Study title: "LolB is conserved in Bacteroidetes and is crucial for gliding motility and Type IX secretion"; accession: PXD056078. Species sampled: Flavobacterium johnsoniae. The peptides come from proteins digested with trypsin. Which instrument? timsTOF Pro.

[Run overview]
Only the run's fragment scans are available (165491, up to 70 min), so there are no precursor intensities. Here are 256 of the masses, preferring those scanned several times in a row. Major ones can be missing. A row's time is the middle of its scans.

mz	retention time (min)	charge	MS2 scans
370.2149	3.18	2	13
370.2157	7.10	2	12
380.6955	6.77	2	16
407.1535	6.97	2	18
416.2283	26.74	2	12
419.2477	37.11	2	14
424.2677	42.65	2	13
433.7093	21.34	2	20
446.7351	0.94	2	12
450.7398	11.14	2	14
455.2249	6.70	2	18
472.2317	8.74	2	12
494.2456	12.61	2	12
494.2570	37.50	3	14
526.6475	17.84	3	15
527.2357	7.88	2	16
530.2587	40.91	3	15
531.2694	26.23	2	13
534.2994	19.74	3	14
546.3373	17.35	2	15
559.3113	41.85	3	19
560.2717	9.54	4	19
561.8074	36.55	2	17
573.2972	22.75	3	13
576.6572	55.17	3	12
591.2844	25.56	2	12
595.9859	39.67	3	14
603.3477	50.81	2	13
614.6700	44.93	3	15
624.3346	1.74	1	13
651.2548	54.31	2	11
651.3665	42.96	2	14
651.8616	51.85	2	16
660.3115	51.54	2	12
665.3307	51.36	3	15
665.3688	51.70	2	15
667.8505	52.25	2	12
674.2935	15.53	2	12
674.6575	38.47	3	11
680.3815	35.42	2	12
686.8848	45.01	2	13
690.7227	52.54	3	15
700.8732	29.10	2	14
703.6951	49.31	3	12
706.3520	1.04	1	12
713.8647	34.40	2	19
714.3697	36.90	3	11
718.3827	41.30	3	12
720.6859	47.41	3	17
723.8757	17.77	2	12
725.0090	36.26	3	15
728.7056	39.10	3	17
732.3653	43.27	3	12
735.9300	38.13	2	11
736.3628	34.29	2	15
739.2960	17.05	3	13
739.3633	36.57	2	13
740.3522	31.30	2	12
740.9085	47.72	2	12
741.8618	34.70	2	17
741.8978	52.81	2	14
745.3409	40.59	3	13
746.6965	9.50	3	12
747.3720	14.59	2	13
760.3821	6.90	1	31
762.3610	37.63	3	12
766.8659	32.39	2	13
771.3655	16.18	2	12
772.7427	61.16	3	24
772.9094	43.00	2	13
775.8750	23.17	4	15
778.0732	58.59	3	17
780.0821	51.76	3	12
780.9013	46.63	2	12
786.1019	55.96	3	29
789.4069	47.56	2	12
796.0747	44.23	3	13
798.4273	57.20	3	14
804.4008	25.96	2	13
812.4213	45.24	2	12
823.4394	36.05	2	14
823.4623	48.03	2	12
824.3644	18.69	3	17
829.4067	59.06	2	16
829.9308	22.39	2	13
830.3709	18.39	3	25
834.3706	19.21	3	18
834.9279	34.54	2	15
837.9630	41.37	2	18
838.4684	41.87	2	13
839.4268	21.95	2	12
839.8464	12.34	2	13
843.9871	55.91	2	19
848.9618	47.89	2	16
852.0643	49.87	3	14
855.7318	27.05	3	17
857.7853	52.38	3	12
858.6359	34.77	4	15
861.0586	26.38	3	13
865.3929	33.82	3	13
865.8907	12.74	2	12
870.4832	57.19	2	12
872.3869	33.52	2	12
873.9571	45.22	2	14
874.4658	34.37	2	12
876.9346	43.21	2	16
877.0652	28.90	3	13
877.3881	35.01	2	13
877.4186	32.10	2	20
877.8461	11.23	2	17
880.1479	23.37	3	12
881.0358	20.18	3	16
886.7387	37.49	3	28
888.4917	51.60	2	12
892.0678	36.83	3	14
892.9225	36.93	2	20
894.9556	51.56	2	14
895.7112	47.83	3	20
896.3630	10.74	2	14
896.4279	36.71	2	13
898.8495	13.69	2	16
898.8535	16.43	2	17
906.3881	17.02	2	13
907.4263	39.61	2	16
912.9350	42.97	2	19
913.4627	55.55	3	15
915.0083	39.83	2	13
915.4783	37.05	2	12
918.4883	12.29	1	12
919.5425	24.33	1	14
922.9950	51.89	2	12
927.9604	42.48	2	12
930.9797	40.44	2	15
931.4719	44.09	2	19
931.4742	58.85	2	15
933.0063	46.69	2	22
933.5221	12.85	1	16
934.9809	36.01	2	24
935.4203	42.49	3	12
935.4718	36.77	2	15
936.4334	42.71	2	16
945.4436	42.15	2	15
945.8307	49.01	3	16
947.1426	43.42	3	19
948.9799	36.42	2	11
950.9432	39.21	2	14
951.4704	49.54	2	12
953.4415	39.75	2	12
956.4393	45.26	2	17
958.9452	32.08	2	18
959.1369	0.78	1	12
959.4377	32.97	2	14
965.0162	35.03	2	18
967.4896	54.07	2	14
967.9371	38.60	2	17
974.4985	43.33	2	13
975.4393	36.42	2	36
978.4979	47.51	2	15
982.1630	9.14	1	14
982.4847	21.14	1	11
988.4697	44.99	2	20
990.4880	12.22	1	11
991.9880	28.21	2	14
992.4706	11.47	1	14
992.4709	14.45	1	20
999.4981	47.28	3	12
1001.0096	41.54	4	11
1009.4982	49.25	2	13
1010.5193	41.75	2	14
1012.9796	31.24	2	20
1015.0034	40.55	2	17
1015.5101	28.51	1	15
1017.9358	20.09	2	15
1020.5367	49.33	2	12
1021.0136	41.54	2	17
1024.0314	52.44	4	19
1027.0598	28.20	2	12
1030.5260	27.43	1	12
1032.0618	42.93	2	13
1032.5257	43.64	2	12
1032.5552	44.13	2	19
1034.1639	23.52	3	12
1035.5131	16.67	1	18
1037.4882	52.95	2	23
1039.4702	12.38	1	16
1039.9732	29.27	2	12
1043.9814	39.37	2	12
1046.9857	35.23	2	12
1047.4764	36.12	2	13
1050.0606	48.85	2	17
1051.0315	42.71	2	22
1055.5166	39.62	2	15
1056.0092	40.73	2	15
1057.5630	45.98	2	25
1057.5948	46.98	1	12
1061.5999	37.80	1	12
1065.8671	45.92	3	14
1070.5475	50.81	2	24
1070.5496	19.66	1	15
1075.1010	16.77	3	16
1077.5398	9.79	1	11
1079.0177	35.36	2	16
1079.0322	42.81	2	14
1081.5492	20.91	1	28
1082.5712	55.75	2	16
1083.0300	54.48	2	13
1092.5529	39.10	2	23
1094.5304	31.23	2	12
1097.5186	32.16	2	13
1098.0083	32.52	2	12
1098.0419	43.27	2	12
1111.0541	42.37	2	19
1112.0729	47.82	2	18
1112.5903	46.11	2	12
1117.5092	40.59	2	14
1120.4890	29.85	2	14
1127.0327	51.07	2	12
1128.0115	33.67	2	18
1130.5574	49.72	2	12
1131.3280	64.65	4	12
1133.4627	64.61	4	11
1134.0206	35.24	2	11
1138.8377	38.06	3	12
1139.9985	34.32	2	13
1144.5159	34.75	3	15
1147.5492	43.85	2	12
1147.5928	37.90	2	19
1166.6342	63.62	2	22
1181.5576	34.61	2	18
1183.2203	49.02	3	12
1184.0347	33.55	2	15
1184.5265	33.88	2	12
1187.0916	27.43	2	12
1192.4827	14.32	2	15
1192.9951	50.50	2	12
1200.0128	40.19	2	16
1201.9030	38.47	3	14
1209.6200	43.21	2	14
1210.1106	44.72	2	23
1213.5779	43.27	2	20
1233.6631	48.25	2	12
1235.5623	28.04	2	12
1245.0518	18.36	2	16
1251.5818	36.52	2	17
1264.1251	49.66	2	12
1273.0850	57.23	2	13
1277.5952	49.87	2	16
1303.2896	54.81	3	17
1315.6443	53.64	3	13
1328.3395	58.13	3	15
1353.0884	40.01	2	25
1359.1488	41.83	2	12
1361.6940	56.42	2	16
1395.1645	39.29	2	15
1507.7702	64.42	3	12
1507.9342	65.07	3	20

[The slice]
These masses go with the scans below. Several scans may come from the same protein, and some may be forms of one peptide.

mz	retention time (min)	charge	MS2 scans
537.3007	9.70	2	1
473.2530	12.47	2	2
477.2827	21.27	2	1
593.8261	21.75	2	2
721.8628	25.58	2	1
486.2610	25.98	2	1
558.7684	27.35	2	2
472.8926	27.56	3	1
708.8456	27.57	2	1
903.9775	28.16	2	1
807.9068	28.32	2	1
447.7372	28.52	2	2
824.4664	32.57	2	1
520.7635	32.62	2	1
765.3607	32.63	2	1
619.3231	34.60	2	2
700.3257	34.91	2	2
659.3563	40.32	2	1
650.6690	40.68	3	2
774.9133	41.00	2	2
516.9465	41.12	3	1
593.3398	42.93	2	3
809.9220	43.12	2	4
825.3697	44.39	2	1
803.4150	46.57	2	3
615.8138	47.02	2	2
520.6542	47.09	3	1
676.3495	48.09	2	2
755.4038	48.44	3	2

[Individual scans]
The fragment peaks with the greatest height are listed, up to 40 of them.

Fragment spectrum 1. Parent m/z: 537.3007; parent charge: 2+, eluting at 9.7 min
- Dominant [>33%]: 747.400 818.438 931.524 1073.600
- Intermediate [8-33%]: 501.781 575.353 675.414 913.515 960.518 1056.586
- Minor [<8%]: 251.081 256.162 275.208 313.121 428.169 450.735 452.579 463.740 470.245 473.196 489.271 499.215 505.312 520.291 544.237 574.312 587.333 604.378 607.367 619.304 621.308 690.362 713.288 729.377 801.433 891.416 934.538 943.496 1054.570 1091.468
Ions assigned:
275.21,y2
575.35,y5
747.40,y7
818.44,y8
931.52,y9
501.78,y10++
256.16,b3
913.52,y9-H2O
1073.60,precursor
Matches:
  AALAGDSNVKK [almost certain, 99%]
From: Uncharacterized protein (SAMN05444388_101249, A0A1M5G4F5)

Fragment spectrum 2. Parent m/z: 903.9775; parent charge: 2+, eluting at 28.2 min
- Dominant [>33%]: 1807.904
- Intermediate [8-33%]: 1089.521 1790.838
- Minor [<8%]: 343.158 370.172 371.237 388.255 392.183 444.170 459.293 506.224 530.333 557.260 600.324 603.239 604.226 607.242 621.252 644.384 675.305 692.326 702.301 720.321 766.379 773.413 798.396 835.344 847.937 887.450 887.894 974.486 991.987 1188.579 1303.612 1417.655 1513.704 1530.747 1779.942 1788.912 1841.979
Ions assigned: -
Matches: unidentified

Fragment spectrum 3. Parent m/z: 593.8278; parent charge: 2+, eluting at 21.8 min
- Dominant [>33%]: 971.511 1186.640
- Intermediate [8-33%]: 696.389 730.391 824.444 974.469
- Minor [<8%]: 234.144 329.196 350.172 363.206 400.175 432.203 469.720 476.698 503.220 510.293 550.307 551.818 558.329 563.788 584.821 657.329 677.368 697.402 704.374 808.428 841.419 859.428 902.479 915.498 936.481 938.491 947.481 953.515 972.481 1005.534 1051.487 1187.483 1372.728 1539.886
Ions assigned:
234.14,y2
510.29,y4
696.39,y6
824.44,y7
971.51,y8
550.31,y9++
363.21,b3
677.37,b6
953.52,b8
936.48,b8-NH3
584.82,precursor-H2O++
1186.64,precursor
350.17,internal SVY
Matches:
  SKFQSVYLSK [almost certain, 99%]
From: Cytochrome P450 (Fjoh_1643, A5FJE6)

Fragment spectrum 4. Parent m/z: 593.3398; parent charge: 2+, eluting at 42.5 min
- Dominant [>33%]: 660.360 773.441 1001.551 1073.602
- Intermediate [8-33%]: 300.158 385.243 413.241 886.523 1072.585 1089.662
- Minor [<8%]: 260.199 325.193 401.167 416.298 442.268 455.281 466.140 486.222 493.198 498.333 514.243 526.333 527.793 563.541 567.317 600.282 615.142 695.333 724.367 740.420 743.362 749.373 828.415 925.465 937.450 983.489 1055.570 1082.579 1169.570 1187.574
Ions assigned:
260.20,y2
660.36,y6
773.44,y7
886.52,y8
1001.55,y9
1072.59,y10
300.16,b3
413.24,b4
526.33,b5
1055.57,y10-NH3
527.79,y10-H2O++
385.24,a4
498.33,a5
401.17,internal DEGV
Matches:
  IADLLDEGVLK [almost certain, 99%]
From: Zinc-type alcohol dehydrogenase-like protein (SAMN05444388_104276, A0A1M5MR48)

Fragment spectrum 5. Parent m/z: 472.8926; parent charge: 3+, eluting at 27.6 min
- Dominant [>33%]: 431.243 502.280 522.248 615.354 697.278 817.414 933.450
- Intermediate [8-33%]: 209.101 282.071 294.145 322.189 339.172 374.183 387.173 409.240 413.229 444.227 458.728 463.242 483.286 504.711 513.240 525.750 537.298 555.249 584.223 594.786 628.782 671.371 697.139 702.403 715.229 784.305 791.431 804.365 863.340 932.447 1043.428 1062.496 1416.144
Ions assigned:
431.24,y3
502.28,y4
615.35,y5
702.40,y6
817.41,y7
932.45,y8
413.23,y3-H2O
522.25,y9-H2O++
339.17,b3-NH3
697.28,b6-H2O
784.31,b7-H2O
322.19,internal LAH
Matches:
  QNLEDDSLAHFK [highly likely, 90%]
From: Cytochrome P450 (Fjoh_1643, A5FJE6)

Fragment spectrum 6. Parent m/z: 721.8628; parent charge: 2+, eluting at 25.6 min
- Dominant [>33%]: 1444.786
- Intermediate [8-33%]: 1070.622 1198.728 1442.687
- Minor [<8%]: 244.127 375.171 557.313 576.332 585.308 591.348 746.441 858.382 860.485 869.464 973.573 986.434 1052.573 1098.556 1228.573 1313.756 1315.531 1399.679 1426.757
Ions assigned:
858.38,y7
986.43,y8
1228.57,y10
Matches:
  TIELQHLSADC[Carbamidomethyl]R [highly likely, 90%]
From: Sulfate permease, SulP family (SAMN05444388_10157, A0A1M5FQY7)

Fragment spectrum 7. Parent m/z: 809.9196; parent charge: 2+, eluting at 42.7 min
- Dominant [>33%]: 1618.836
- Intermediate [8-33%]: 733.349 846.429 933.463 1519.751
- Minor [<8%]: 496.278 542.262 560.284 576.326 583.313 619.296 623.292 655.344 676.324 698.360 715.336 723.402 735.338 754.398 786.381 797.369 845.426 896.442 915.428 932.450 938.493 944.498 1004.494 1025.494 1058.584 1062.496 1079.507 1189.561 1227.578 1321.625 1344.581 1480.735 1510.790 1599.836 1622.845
Ions assigned:
576.33,y5
723.40,y6
1519.75,y13
797.37,b7
896.44,b8
1025.49,b9-H2O
1618.84,precursor
Matches:
  VPEENLDVFTSLQK [highly likely, 90%]
From: Phosphatidylglycerol lysyltransferase (SAMN05444388_104400, A0A1M5N2N8)

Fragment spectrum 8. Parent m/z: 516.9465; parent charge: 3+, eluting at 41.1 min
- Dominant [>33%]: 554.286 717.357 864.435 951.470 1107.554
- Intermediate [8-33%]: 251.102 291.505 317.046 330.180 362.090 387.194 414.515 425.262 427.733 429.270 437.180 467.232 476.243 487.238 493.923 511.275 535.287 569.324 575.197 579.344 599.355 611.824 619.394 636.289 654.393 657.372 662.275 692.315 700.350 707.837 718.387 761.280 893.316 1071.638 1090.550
Ions assigned:
425.26,y3
717.36,y5
864.44,y6
951.47,y7
476.24,y7++
1107.55,y9
554.29,y9++
700.35,y5-NH3
467.23,y7-H2O++
1090.55,y9-NH3
511.28,precursor-NH3+++
Matches:
  NTLIGVSFYELHR [highly likely, 90%]
From: Cytochrome P450 (Fjoh_1643, A5FJE6)

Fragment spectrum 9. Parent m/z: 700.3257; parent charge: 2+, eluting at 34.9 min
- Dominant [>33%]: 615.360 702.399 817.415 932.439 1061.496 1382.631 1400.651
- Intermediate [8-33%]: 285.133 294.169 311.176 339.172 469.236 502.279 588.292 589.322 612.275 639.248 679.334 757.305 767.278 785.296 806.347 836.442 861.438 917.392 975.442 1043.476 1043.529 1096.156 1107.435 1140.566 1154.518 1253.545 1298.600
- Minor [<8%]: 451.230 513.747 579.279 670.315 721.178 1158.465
Relative to scan 5, the neutral mass is about 17.02 Da lighter. Recurring here: that scan's y4, y5, y6, y7 and y8.
Ions assigned:
502.28,y4
615.36,y5
702.40,y6
817.42,y7
932.44,y8
1061.50,y9
339.17,b3
785.30,b7
1253.55,b11
1043.48,y9-H2O
579.28,y10-NH3++
767.28,b7-H2O
311.18,a3
757.31,a7
285.13,internal HF
Matches:
  [Gln->pyro-Glu]-QNLEDDSLAHFK [almost certain, 99%]
From: Cytochrome P450 (Fjoh_1643, A5FJE6)

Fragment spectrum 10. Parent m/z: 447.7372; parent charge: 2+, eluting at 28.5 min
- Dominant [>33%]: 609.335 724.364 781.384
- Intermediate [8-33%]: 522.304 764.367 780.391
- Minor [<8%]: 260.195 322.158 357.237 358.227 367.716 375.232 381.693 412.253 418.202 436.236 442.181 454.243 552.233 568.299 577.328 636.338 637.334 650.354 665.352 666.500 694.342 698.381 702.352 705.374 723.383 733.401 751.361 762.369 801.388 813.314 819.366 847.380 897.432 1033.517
Ions assigned:
375.23,y3
522.30,y4
609.34,y5
724.36,y6
781.38,y7
702.35,b7-H2O
Matches:
  LGDSFSIR [almost certain, 99%]
From: Cytochrome P450 (Fjoh_1643, A5FJE6)

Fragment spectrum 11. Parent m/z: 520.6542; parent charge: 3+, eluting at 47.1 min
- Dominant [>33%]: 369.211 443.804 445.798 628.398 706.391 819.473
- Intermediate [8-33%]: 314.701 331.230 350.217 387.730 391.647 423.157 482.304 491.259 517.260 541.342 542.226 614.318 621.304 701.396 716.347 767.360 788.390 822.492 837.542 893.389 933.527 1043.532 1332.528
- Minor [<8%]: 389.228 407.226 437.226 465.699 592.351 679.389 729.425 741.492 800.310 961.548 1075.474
Ions assigned:
331.23,y3
628.40,y6
314.70,y6++
741.49,y7
350.22,b3
592.35,b5
706.39,b6
819.47,b7
837.54,y8-NH3
369.21,internal PISA
Matches:
  LHVLENIIPISAIK [highly likely, 90%]
From: Phosphatidylglycerol lysyltransferase (SAMN05444388_104400, A0A1M5N2N8)

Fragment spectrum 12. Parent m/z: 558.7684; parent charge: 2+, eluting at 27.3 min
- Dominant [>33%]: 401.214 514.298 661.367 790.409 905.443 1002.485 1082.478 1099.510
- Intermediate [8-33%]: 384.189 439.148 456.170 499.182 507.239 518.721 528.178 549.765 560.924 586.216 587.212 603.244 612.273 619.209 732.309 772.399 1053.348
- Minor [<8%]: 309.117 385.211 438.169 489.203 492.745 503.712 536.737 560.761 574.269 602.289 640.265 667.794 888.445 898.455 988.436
Ions assigned:
401.21,y3
514.30,y4
661.37,y5
790.41,y6
905.44,y7
1002.49,y8
456.17,b4
603.24,b5
384.19,y3-NH3
772.40,y6-H2O
492.75,y8-H2O++
309.12,b3-H2O
439.15,b4-NH3
586.22,b5-NH3
549.77,precursor-H2O++
Matches:
  NPDEFIPER [almost certain, 99%]
From: Cytochrome P450 (Fjoh_1643, A5FJE6)

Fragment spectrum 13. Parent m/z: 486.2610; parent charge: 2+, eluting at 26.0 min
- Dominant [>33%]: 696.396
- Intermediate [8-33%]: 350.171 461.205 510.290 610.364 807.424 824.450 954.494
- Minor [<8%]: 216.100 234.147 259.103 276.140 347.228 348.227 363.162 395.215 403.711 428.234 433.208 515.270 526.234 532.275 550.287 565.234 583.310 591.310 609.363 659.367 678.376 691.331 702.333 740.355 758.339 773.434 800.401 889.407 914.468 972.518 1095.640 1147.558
Relative to scan 3, the neutral mass is about 215.13 Da lighter. Recurring here: scan 3's y2, y4, y6 and y7.
Ions assigned:
234.15,y2
347.23,y3
510.29,y4
609.36,y5
696.40,y6
824.45,y7
363.16,b3
678.38,y6-H2O
807.42,y7-NH3
259.10,b2-NH3
350.17,internal SVY
Matches:
  FQSVYLSK [almost certain, 99%]
From: Cytochrome P450 (Fjoh_1643, A5FJE6)

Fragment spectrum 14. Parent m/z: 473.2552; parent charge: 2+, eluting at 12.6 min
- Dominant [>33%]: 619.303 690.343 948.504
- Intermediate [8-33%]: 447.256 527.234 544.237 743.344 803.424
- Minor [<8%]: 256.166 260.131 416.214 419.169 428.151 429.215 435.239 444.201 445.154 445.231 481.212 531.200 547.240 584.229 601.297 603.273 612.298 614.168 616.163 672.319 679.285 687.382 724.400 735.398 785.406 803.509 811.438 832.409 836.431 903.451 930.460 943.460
Relative to scan 1, the neutral mass is about 128.09 Da lighter. Recurring here: that scan's b3. Moved by the same mass: scan 1's y5 to 447.26 (y4 here), y7 to 619.30 (y6 here), y8 to 690.34 (y7 here), y9 to 803.42 (y8 here).
Ions assigned:
447.26,y4
619.30,y6
690.34,y7
803.42,y8
256.17,b3
601.30,y6-H2O
785.41,y8-H2O
Matches:
  AALAGDSNVK [highly likely, 90%]
From: Uncharacterized protein (SAMN05444388_101249, A0A1M5G4F5)

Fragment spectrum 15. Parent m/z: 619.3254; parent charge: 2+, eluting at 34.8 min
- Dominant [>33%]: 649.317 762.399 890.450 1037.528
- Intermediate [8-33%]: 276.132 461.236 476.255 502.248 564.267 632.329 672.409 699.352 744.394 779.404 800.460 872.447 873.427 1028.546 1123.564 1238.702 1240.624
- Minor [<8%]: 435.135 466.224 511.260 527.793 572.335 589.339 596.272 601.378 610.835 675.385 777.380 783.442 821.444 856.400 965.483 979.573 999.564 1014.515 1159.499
Ions assigned:
461.24,y4
649.32,y6
762.40,y7
890.45,y8
1037.53,y9
476.26,b4
589.34,b5
744.39,y7-H2O
872.45,y8-H2O
873.43,y8-NH3
Matches:
  SLFQLSTAENK [almost certain, 99%]
From: Cytochrome P450 (Fjoh_1643, A5FJE6)

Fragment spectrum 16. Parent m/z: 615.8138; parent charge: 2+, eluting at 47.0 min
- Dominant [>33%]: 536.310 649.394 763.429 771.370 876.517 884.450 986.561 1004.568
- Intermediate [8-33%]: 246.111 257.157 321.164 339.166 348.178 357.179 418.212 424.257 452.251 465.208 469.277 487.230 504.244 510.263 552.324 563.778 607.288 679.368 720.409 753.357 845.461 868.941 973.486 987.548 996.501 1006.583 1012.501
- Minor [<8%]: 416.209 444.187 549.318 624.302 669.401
Ions assigned:
624.30,y5
771.37,y6
884.45,y7
1012.50,y8
753.36,y6-H2O
607.29,precursor-NH3++
Matches:
  AFQLFDFSQK [highly likely, 90%]
From: Sulfate permease, SulP family (SAMN05444388_10157, A0A1M5FQY7)

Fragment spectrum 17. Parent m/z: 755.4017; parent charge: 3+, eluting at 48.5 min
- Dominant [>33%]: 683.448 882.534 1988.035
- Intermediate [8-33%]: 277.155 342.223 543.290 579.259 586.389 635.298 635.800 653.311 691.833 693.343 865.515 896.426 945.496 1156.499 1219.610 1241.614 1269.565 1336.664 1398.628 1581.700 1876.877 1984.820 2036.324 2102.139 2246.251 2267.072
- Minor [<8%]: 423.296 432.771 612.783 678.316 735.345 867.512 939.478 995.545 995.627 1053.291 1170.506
Ions assigned:
586.39,y5
683.45,y6
342.22,y6++
882.53,y8
995.63,y9
1988.04,y17
277.16,b2
1156.50,b9
1269.57,b10
635.30,b10++
691.83,b11++
865.52,y8-NH3
423.30,internal PLVL
Matches:
  YLVYSHDYDLLQAPLVLNK [highly likely, 90%]
From: Phosphatidylglycerol lysyltransferase (SAMN05444388_104400, A0A1M5N2N8)

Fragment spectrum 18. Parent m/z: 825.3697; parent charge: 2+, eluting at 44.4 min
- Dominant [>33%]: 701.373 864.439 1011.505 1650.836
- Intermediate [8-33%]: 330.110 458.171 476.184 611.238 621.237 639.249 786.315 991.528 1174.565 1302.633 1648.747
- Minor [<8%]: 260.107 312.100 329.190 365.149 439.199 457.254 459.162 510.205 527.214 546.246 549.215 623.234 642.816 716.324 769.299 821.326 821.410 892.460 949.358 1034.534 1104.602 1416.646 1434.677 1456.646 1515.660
Ions assigned:
329.19,y3
457.25,y5
701.37,y7
864.44,y8
1011.51,y9
1174.57,y10
1302.63,y11
476.18,b4
639.25,b5
786.32,b6
1416.65,y12-NH3
330.11,b3-H2O
458.17,b4-H2O
459.16,b4-NH3
621.24,b5-H2O
769.30,b6-NH3
260.11,internal MQ
439.20,internal QYF
510.21,internal SMQY
Matches:
  ESMQYFYPFGAGPR [almost certain, 99%]
From: Cytochrome P450 (Fjoh_1643, A5FJE6)

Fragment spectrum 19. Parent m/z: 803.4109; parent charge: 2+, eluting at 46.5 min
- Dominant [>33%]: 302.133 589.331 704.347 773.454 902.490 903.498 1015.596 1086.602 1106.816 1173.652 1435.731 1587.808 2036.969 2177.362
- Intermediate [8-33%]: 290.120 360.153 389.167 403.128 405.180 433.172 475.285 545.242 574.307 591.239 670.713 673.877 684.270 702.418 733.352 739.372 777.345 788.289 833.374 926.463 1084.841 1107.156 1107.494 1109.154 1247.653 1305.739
Ions assigned:
475.29,y4
589.33,y5
702.42,y6
773.45,y7
902.49,y8
1015.60,y9
1086.60,y10
1173.65,y11
302.13,b3
433.17,b4
591.24,b6
833.37,b8
405.18,a4
Matches:
  VSDMSAIEALNNLTK [almost certain, 99%]
From: Sulfate permease, SulP family (SAMN05444388_10157, A0A1M5FQY7)

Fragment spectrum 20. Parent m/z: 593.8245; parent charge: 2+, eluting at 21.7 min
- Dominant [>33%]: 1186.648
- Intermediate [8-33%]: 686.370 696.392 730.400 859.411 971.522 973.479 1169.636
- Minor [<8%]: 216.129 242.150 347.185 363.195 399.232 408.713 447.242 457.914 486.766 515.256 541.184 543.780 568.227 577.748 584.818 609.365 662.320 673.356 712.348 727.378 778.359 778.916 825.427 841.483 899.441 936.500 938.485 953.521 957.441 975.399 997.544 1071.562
Same precursor as scan 3 and at about the same time. Recurring here: scan 3's b8, y6 and y8.
Ions assigned:
609.37,y5
696.39,y6
971.52,y8
953.52,b8
936.50,b8-NH3
584.82,precursor-H2O++
1186.65,precursor
Matches:
  SKFQSVYLSK [highly likely, 90%]
From: Cytochrome P450 (Fjoh_1643, A5FJE6)

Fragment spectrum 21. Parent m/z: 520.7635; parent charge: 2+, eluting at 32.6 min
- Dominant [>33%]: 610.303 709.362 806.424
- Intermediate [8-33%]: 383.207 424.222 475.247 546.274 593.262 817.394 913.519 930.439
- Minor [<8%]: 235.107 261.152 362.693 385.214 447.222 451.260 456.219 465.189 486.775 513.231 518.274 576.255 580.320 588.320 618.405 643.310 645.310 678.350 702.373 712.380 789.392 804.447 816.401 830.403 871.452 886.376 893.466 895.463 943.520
Ions assigned:
261.15,y2
424.22,y3
610.30,y4
709.36,y5
806.42,y6
893.47,y7
447.22,y7++
235.11,b2
593.26,y4-NH3
789.39,y6-NH3
383.21,internal PVW
546.27,internal PVWY
Matches:
  FSPVWYNK [almost certain, 99%]
From: Phosphatidylglycerol lysyltransferase (SAMN05444388_104400, A0A1M5N2N8)

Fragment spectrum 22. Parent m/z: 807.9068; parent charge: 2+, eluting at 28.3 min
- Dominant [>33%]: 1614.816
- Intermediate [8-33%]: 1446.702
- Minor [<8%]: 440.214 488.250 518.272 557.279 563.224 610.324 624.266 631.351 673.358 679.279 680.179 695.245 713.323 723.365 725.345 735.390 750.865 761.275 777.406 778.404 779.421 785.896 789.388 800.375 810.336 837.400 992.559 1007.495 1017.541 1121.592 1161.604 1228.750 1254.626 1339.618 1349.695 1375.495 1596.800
Ions assigned:
518.27,y4
631.35,y5
992.56,y8
837.40,b7
1614.82,precursor
Matches:
  TYDDKTIFITQNR [highly likely, 90%]
From: Phosphatidylglycerol lysyltransferase (SAMN05444388_104400, A0A1M5N2N8)

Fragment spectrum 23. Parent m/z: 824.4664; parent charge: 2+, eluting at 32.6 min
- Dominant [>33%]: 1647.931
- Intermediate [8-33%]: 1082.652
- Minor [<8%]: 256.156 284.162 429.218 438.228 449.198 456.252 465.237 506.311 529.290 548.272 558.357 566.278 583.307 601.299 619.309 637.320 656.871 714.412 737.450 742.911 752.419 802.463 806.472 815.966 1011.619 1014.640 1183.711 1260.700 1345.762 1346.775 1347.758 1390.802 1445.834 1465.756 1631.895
Ions assigned:
558.36,y5
1011.62,y9
506.31,y9++
1082.65,y10
1183.71,y11
1346.78,y12
1445.83,y13
465.24,b4
566.28,b5
637.32,b6
1260.70,b12
714.41,y13-H2O++
284.16,b3-H2O
548.27,b5-H2O
619.31,b6-H2O
742.91,b14-NH3++
815.97,precursor-NH3++
1647.93,precursor
Matches:
  TTVYTAPIKDGLLQK [almost certain, 99%]
From: Phosphatidylglycerol lysyltransferase (SAMN05444388_104400, A0A1M5N2N8)

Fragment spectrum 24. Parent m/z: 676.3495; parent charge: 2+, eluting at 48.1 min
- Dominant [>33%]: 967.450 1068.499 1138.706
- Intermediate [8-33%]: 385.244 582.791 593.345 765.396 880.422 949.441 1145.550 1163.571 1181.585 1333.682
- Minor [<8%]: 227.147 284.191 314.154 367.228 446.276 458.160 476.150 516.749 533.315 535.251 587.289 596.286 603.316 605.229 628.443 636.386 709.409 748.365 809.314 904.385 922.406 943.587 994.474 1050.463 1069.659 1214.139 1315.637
Ions assigned:
446.28,y3
593.35,y4
765.40,y6
880.42,y7
967.45,y8
1068.50,y9
1181.59,y10
385.24,b4
748.37,y6-NH3
949.44,y8-H2O
1163.57,y10-H2O
Matches:
  GLLTSDGDFWLK [almost certain, 99%]
From: Cytochrome P450 (Fjoh_1643, A5FJE6)

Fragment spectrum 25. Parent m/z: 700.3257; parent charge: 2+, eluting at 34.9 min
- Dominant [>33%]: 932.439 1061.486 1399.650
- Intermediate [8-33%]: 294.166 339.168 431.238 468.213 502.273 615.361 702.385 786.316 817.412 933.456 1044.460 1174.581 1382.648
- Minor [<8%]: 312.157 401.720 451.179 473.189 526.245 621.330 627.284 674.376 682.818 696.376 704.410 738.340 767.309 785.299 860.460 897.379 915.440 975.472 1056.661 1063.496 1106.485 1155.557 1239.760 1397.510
The same precursor as scan 9 and at about the same time. The peaks in common include that scan's b3, b7, y4, y5, y6, y7, y8 and y9.
Ions assigned:
431.24,y3
502.27,y4
615.36,y5
702.39,y6
817.41,y7
932.44,y8
1061.49,y9
1174.58,y10
339.17,b3
468.21,b4
785.30,b7
1106.49,b10
627.28,b11++
1044.46,y9-NH3
451.18,b4-NH3
1399.65,precursor
473.19,internal LEDD
Matches:
  [Gln->pyro-Glu]-QNLEDDSLAHFK [almost certain, 99%]
From: Cytochrome P450 (Fjoh_1643, A5FJE6)

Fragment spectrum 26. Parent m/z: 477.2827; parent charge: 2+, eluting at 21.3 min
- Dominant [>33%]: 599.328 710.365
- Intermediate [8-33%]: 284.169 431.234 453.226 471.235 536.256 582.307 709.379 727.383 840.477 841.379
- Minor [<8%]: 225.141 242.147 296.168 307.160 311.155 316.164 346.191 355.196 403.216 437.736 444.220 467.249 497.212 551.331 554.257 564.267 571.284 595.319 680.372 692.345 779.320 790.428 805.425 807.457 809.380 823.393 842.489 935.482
Ions assigned:
284.17,y2
431.23,y3
599.33,y5
727.38,y6
840.48,y7
807.46,b7
582.31,y5-NH3
710.37,y6-NH3
790.43,b7-NH3
242.15,internal IQ
316.16,internal PAF
444.22,internal QPAF
Matches:
  LIQPAFHK [almost certain, 99%]
From: Cytochrome P450 (Fjoh_1643, A5FJE6)

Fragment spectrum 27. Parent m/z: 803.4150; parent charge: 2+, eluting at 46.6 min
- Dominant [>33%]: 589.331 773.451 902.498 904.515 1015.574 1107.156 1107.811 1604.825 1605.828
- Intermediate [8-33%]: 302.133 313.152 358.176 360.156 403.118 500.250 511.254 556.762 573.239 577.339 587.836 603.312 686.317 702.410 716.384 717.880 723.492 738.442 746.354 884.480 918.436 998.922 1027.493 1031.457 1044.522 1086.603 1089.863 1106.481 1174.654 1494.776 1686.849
The same precursor as scan 19 and at about the same time. The peaks in common include scan 19's b3, y5, y6, y7, y8, y9 and y10.
Ions assigned:
589.33,y5
702.41,y6
773.45,y7
902.50,y8
1015.57,y9
1086.60,y10
302.13,b3
884.48,y8-H2O
573.24,b6-H2O
686.32,b7-H2O
Matches:
  VSDMSAIEALNNLTK [almost certain, 99%]
From: Sulfate permease, SulP family (SAMN05444388_10157, A0A1M5FQY7)

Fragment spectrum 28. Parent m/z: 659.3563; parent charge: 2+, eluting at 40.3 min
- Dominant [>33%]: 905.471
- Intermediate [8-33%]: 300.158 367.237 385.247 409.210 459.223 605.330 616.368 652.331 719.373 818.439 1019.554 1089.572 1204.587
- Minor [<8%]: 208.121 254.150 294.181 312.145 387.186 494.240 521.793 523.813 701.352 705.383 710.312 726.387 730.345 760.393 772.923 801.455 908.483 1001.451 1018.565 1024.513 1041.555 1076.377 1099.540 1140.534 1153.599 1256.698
Ions assigned:
294.18,y2
409.21,y3
605.33,y5
719.37,y6
818.44,y7
905.47,y8
1018.57,y9
300.16,b3
1024.51,b10
701.35,y6-H2O
1153.60,b11-H2O
387.19,internal DAIS
459.22,internal PVDF
Matches:
  IDAISVNPVDFK [almost certain, 99%]
From: Zinc-type alcohol dehydrogenase-like protein (SAMN05444388_104276, A0A1M5MR48)

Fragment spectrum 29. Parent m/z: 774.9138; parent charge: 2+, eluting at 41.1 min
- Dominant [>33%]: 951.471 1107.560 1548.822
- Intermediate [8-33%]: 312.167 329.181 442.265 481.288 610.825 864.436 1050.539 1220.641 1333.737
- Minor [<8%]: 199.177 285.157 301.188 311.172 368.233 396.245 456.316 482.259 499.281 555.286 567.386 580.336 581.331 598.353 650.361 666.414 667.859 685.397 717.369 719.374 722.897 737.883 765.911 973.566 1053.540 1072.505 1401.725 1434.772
The same neutral mass as scan 8, in a different charge state and at about the same time. Shared peaks include that scan's y5, y6, y7 and y9.
Ions assigned:
717.37,y5
864.44,y6
951.47,y7
1050.54,y8
1107.56,y9
1220.64,y10
610.83,y10++
1333.74,y11
1434.77,y12
329.18,b3
442.27,b4
499.28,b5
598.35,b6
685.40,b7
311.17,b3-H2O
482.26,b5-NH3
581.33,b6-NH3
301.19,a3
765.91,precursor-H2O++
1548.82,precursor
Matches:
  NTLIGVSFYELHR [almost certain, 99%]
From: Cytochrome P450 (Fjoh_1643, A5FJE6)

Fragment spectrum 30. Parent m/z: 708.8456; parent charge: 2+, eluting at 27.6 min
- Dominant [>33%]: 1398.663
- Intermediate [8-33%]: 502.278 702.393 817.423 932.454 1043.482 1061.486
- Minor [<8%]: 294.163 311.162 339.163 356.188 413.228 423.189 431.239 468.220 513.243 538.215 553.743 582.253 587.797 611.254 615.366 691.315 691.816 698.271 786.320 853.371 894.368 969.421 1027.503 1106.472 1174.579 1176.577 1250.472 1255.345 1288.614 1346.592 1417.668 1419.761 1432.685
Same neutral mass as scan 5, in a different charge state and at about the same time. Recurring here: that scan's y3, y4, y5, y6, y7 and y8.
Ions assigned:
431.24,y3
502.28,y4
615.37,y5
702.39,y6
817.42,y7
932.45,y8
1061.49,y9
1174.58,y10
587.80,y10++
1288.61,y11
356.19,b3
413.23,y3-H2O
1043.48,y9-H2O
339.16,b3-NH3
582.25,b5-H2O
698.27,b6-NH3
969.42,b9-NH3
1106.47,b10-NH3
553.74,b10-NH3++
Matches:
  QNLEDDSLAHFK [almost certain, 99%]
From: Cytochrome P450 (Fjoh_1643, A5FJE6)

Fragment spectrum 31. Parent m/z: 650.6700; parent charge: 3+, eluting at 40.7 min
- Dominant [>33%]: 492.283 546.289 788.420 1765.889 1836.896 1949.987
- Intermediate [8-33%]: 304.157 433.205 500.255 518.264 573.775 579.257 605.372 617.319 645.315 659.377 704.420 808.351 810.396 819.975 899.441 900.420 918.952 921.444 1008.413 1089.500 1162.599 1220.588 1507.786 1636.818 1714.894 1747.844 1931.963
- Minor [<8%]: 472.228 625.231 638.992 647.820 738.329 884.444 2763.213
Ions assigned:
304.16,y2
433.21,y3
546.29,y4
659.38,y5
788.42,y6
1507.79,y12
1636.82,y13
1765.89,y14
1836.90,y15
918.95,y15++
808.35,b7
921.44,b8
1162.60,b10
899.44,y7-NH3
810.40,y13-NH3++
1747.84,y14-H2O
1949.99,precursor
Matches:
  LAEENNHIIQEIIEER [almost certain, 99%]
From: Cytochrome P450 (Fjoh_1643, A5FJE6)

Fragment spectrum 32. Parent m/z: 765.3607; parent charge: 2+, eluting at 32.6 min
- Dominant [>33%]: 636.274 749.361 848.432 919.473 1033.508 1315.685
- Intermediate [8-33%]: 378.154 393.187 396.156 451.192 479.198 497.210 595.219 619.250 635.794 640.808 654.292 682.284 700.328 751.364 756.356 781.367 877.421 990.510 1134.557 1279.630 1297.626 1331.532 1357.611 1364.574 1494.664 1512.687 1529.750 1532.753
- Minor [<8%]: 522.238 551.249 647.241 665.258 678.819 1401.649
Ions assigned:
393.19,y3
522.24,y4
636.27,y5
749.36,y6
848.43,y7
919.47,y8
1033.51,y9
1134.56,y10
1297.63,y11
396.16,b3
497.21,b4
682.28,b6
781.37,b7
619.25,y5-NH3
1279.63,y11-H2O
640.81,y11-NH3++
378.15,b3-H2O
479.20,b4-H2O
665.26,b6-NH3
877.42,b8-NH3
654.29,a6
756.36,precursor-H2O++
Matches:
  MTYTNAVLNESMR [almost certain, 99%]
From: Cytochrome P450 (Fjoh_1643, A5FJE6)

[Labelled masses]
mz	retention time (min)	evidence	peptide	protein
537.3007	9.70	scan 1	AALAGDSNVKK	Uncharacterized protein (A0A1M5G4F5)
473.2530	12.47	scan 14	AALAGDSNVK	Uncharacterized protein (A0A1M5G4F5)
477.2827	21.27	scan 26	LIQPAFHK	Cytochrome P450 (A5FJE6)
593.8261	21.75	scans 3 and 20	SKFQSVYLSK	Cytochrome P450 (A5FJE6)
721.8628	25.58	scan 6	TIELQHLSADC[Carbamidomethyl]R	Sulfate permease, SulP family (A0A1M5FQY7)
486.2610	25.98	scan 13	FQSVYLSK	Cytochrome P450 (A5FJE6)
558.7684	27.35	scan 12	NPDEFIPER	Cytochrome P450 (A5FJE6)
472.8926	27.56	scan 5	QNLEDDSLAHFK	Cytochrome P450 (A5FJE6)
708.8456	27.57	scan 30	QNLEDDSLAHFK	Cytochrome P450 (A5FJE6)
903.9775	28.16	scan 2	unassigned	-
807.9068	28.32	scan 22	TYDDKTIFITQNR	Phosphatidylglycerol lysyltransferase (A0A1M5N2N8)
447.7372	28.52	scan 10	LGDSFSIR	Cytochrome P450 (A5FJE6)
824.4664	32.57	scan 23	TTVYTAPIKDGLLQK	Phosphatidylglycerol lysyltransferase (A0A1M5N2N8)
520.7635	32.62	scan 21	FSPVWYNK	Phosphatidylglycerol lysyltransferase (A0A1M5N2N8)
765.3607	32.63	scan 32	MTYTNAVLNESMR	Cytochrome P450 (A5FJE6)
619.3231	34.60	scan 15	SLFQLSTAENK	Cytochrome P450 (A5FJE6)
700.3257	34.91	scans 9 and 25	[Gln->pyro-Glu]-QNLEDDSLAHFK	Cytochrome P450 (A5FJE6)
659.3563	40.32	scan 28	IDAISVNPVDFK	Zinc-type alcohol dehydrogenase-like protein (A0A1M5MR48)
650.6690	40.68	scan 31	LAEENNHIIQEIIEER	Cytochrome P450 (A5FJE6)
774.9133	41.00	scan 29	NTLIGVSFYELHR	Cytochrome P450 (A5FJE6)
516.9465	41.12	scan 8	NTLIGVSFYELHR	Cytochrome P450 (A5FJE6)
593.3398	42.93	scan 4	IADLLDEGVLK	Zinc-type alcohol dehydrogenase-like protein (A0A1M5MR48)
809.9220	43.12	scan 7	VPEENLDVFTSLQK	Phosphatidylglycerol lysyltransferase (A0A1M5N2N8)
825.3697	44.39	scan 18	ESMQYFYPFGAGPR	Cytochrome P450 (A5FJE6)
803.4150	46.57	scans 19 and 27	VSDMSAIEALNNLTK	Sulfate permease, SulP family (A0A1M5FQY7)
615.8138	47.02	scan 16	AFQLFDFSQK	Sulfate permease, SulP family (A0A1M5FQY7)
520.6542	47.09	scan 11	LHVLENIIPISAIK	Phosphatidylglycerol lysyltransferase (A0A1M5N2N8)
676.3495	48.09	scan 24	GLLTSDGDFWLK	Cytochrome P450 (A5FJE6)
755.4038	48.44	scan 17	YLVYSHDYDLLQAPLVLNK	Phosphatidylglycerol lysyltransferase (A0A1M5N2N8)

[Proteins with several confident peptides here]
- Scans 1 and 14: 2 peptides of Uncharacterized protein (SAMN05444388_101249, A0A1M5G4F5). These scans cover residues 26-36 of its 73 residues.
- Scans 3, 5, 8, 9, 10, 12, 13, 15, 18, 20, 24, 25, 26, 29, 30, 31 and 32: 12 peptides of Cytochrome P450 (Fjoh_1643, A5FJE6). These scans cover residues 40-47, 77-86, 91-102, 106-113, 157-167, 207-222, 310-322, 333-344, 348-360, 367-375 and 383-396 of its 448 residues.
- Scans 4 and 28: 2 peptides of Zinc-type alcohol dehydrogenase-like protein (SAMN05444388_104276, A0A1M5MR48). These scans cover residues 48-59 and 303-313 of its 348 residues.
- Scans 6, 16, 19 and 27: 3 peptides of Sulfate permease, SulP family (SAMN05444388_10157, A0A1M5FQY7). These scans cover residues 4-13, 452-466 and 474-485 of its 509 residues.
- Scans 7, 11, 17, 21, 22 and 23: 6 peptides of Phosphatidylglycerol lysyltransferase (SAMN05444388_104400, A0A1M5N2N8). These scans cover residues 368-381, 578-590, 640-653, 693-707 and 845-871 of its 875 residues.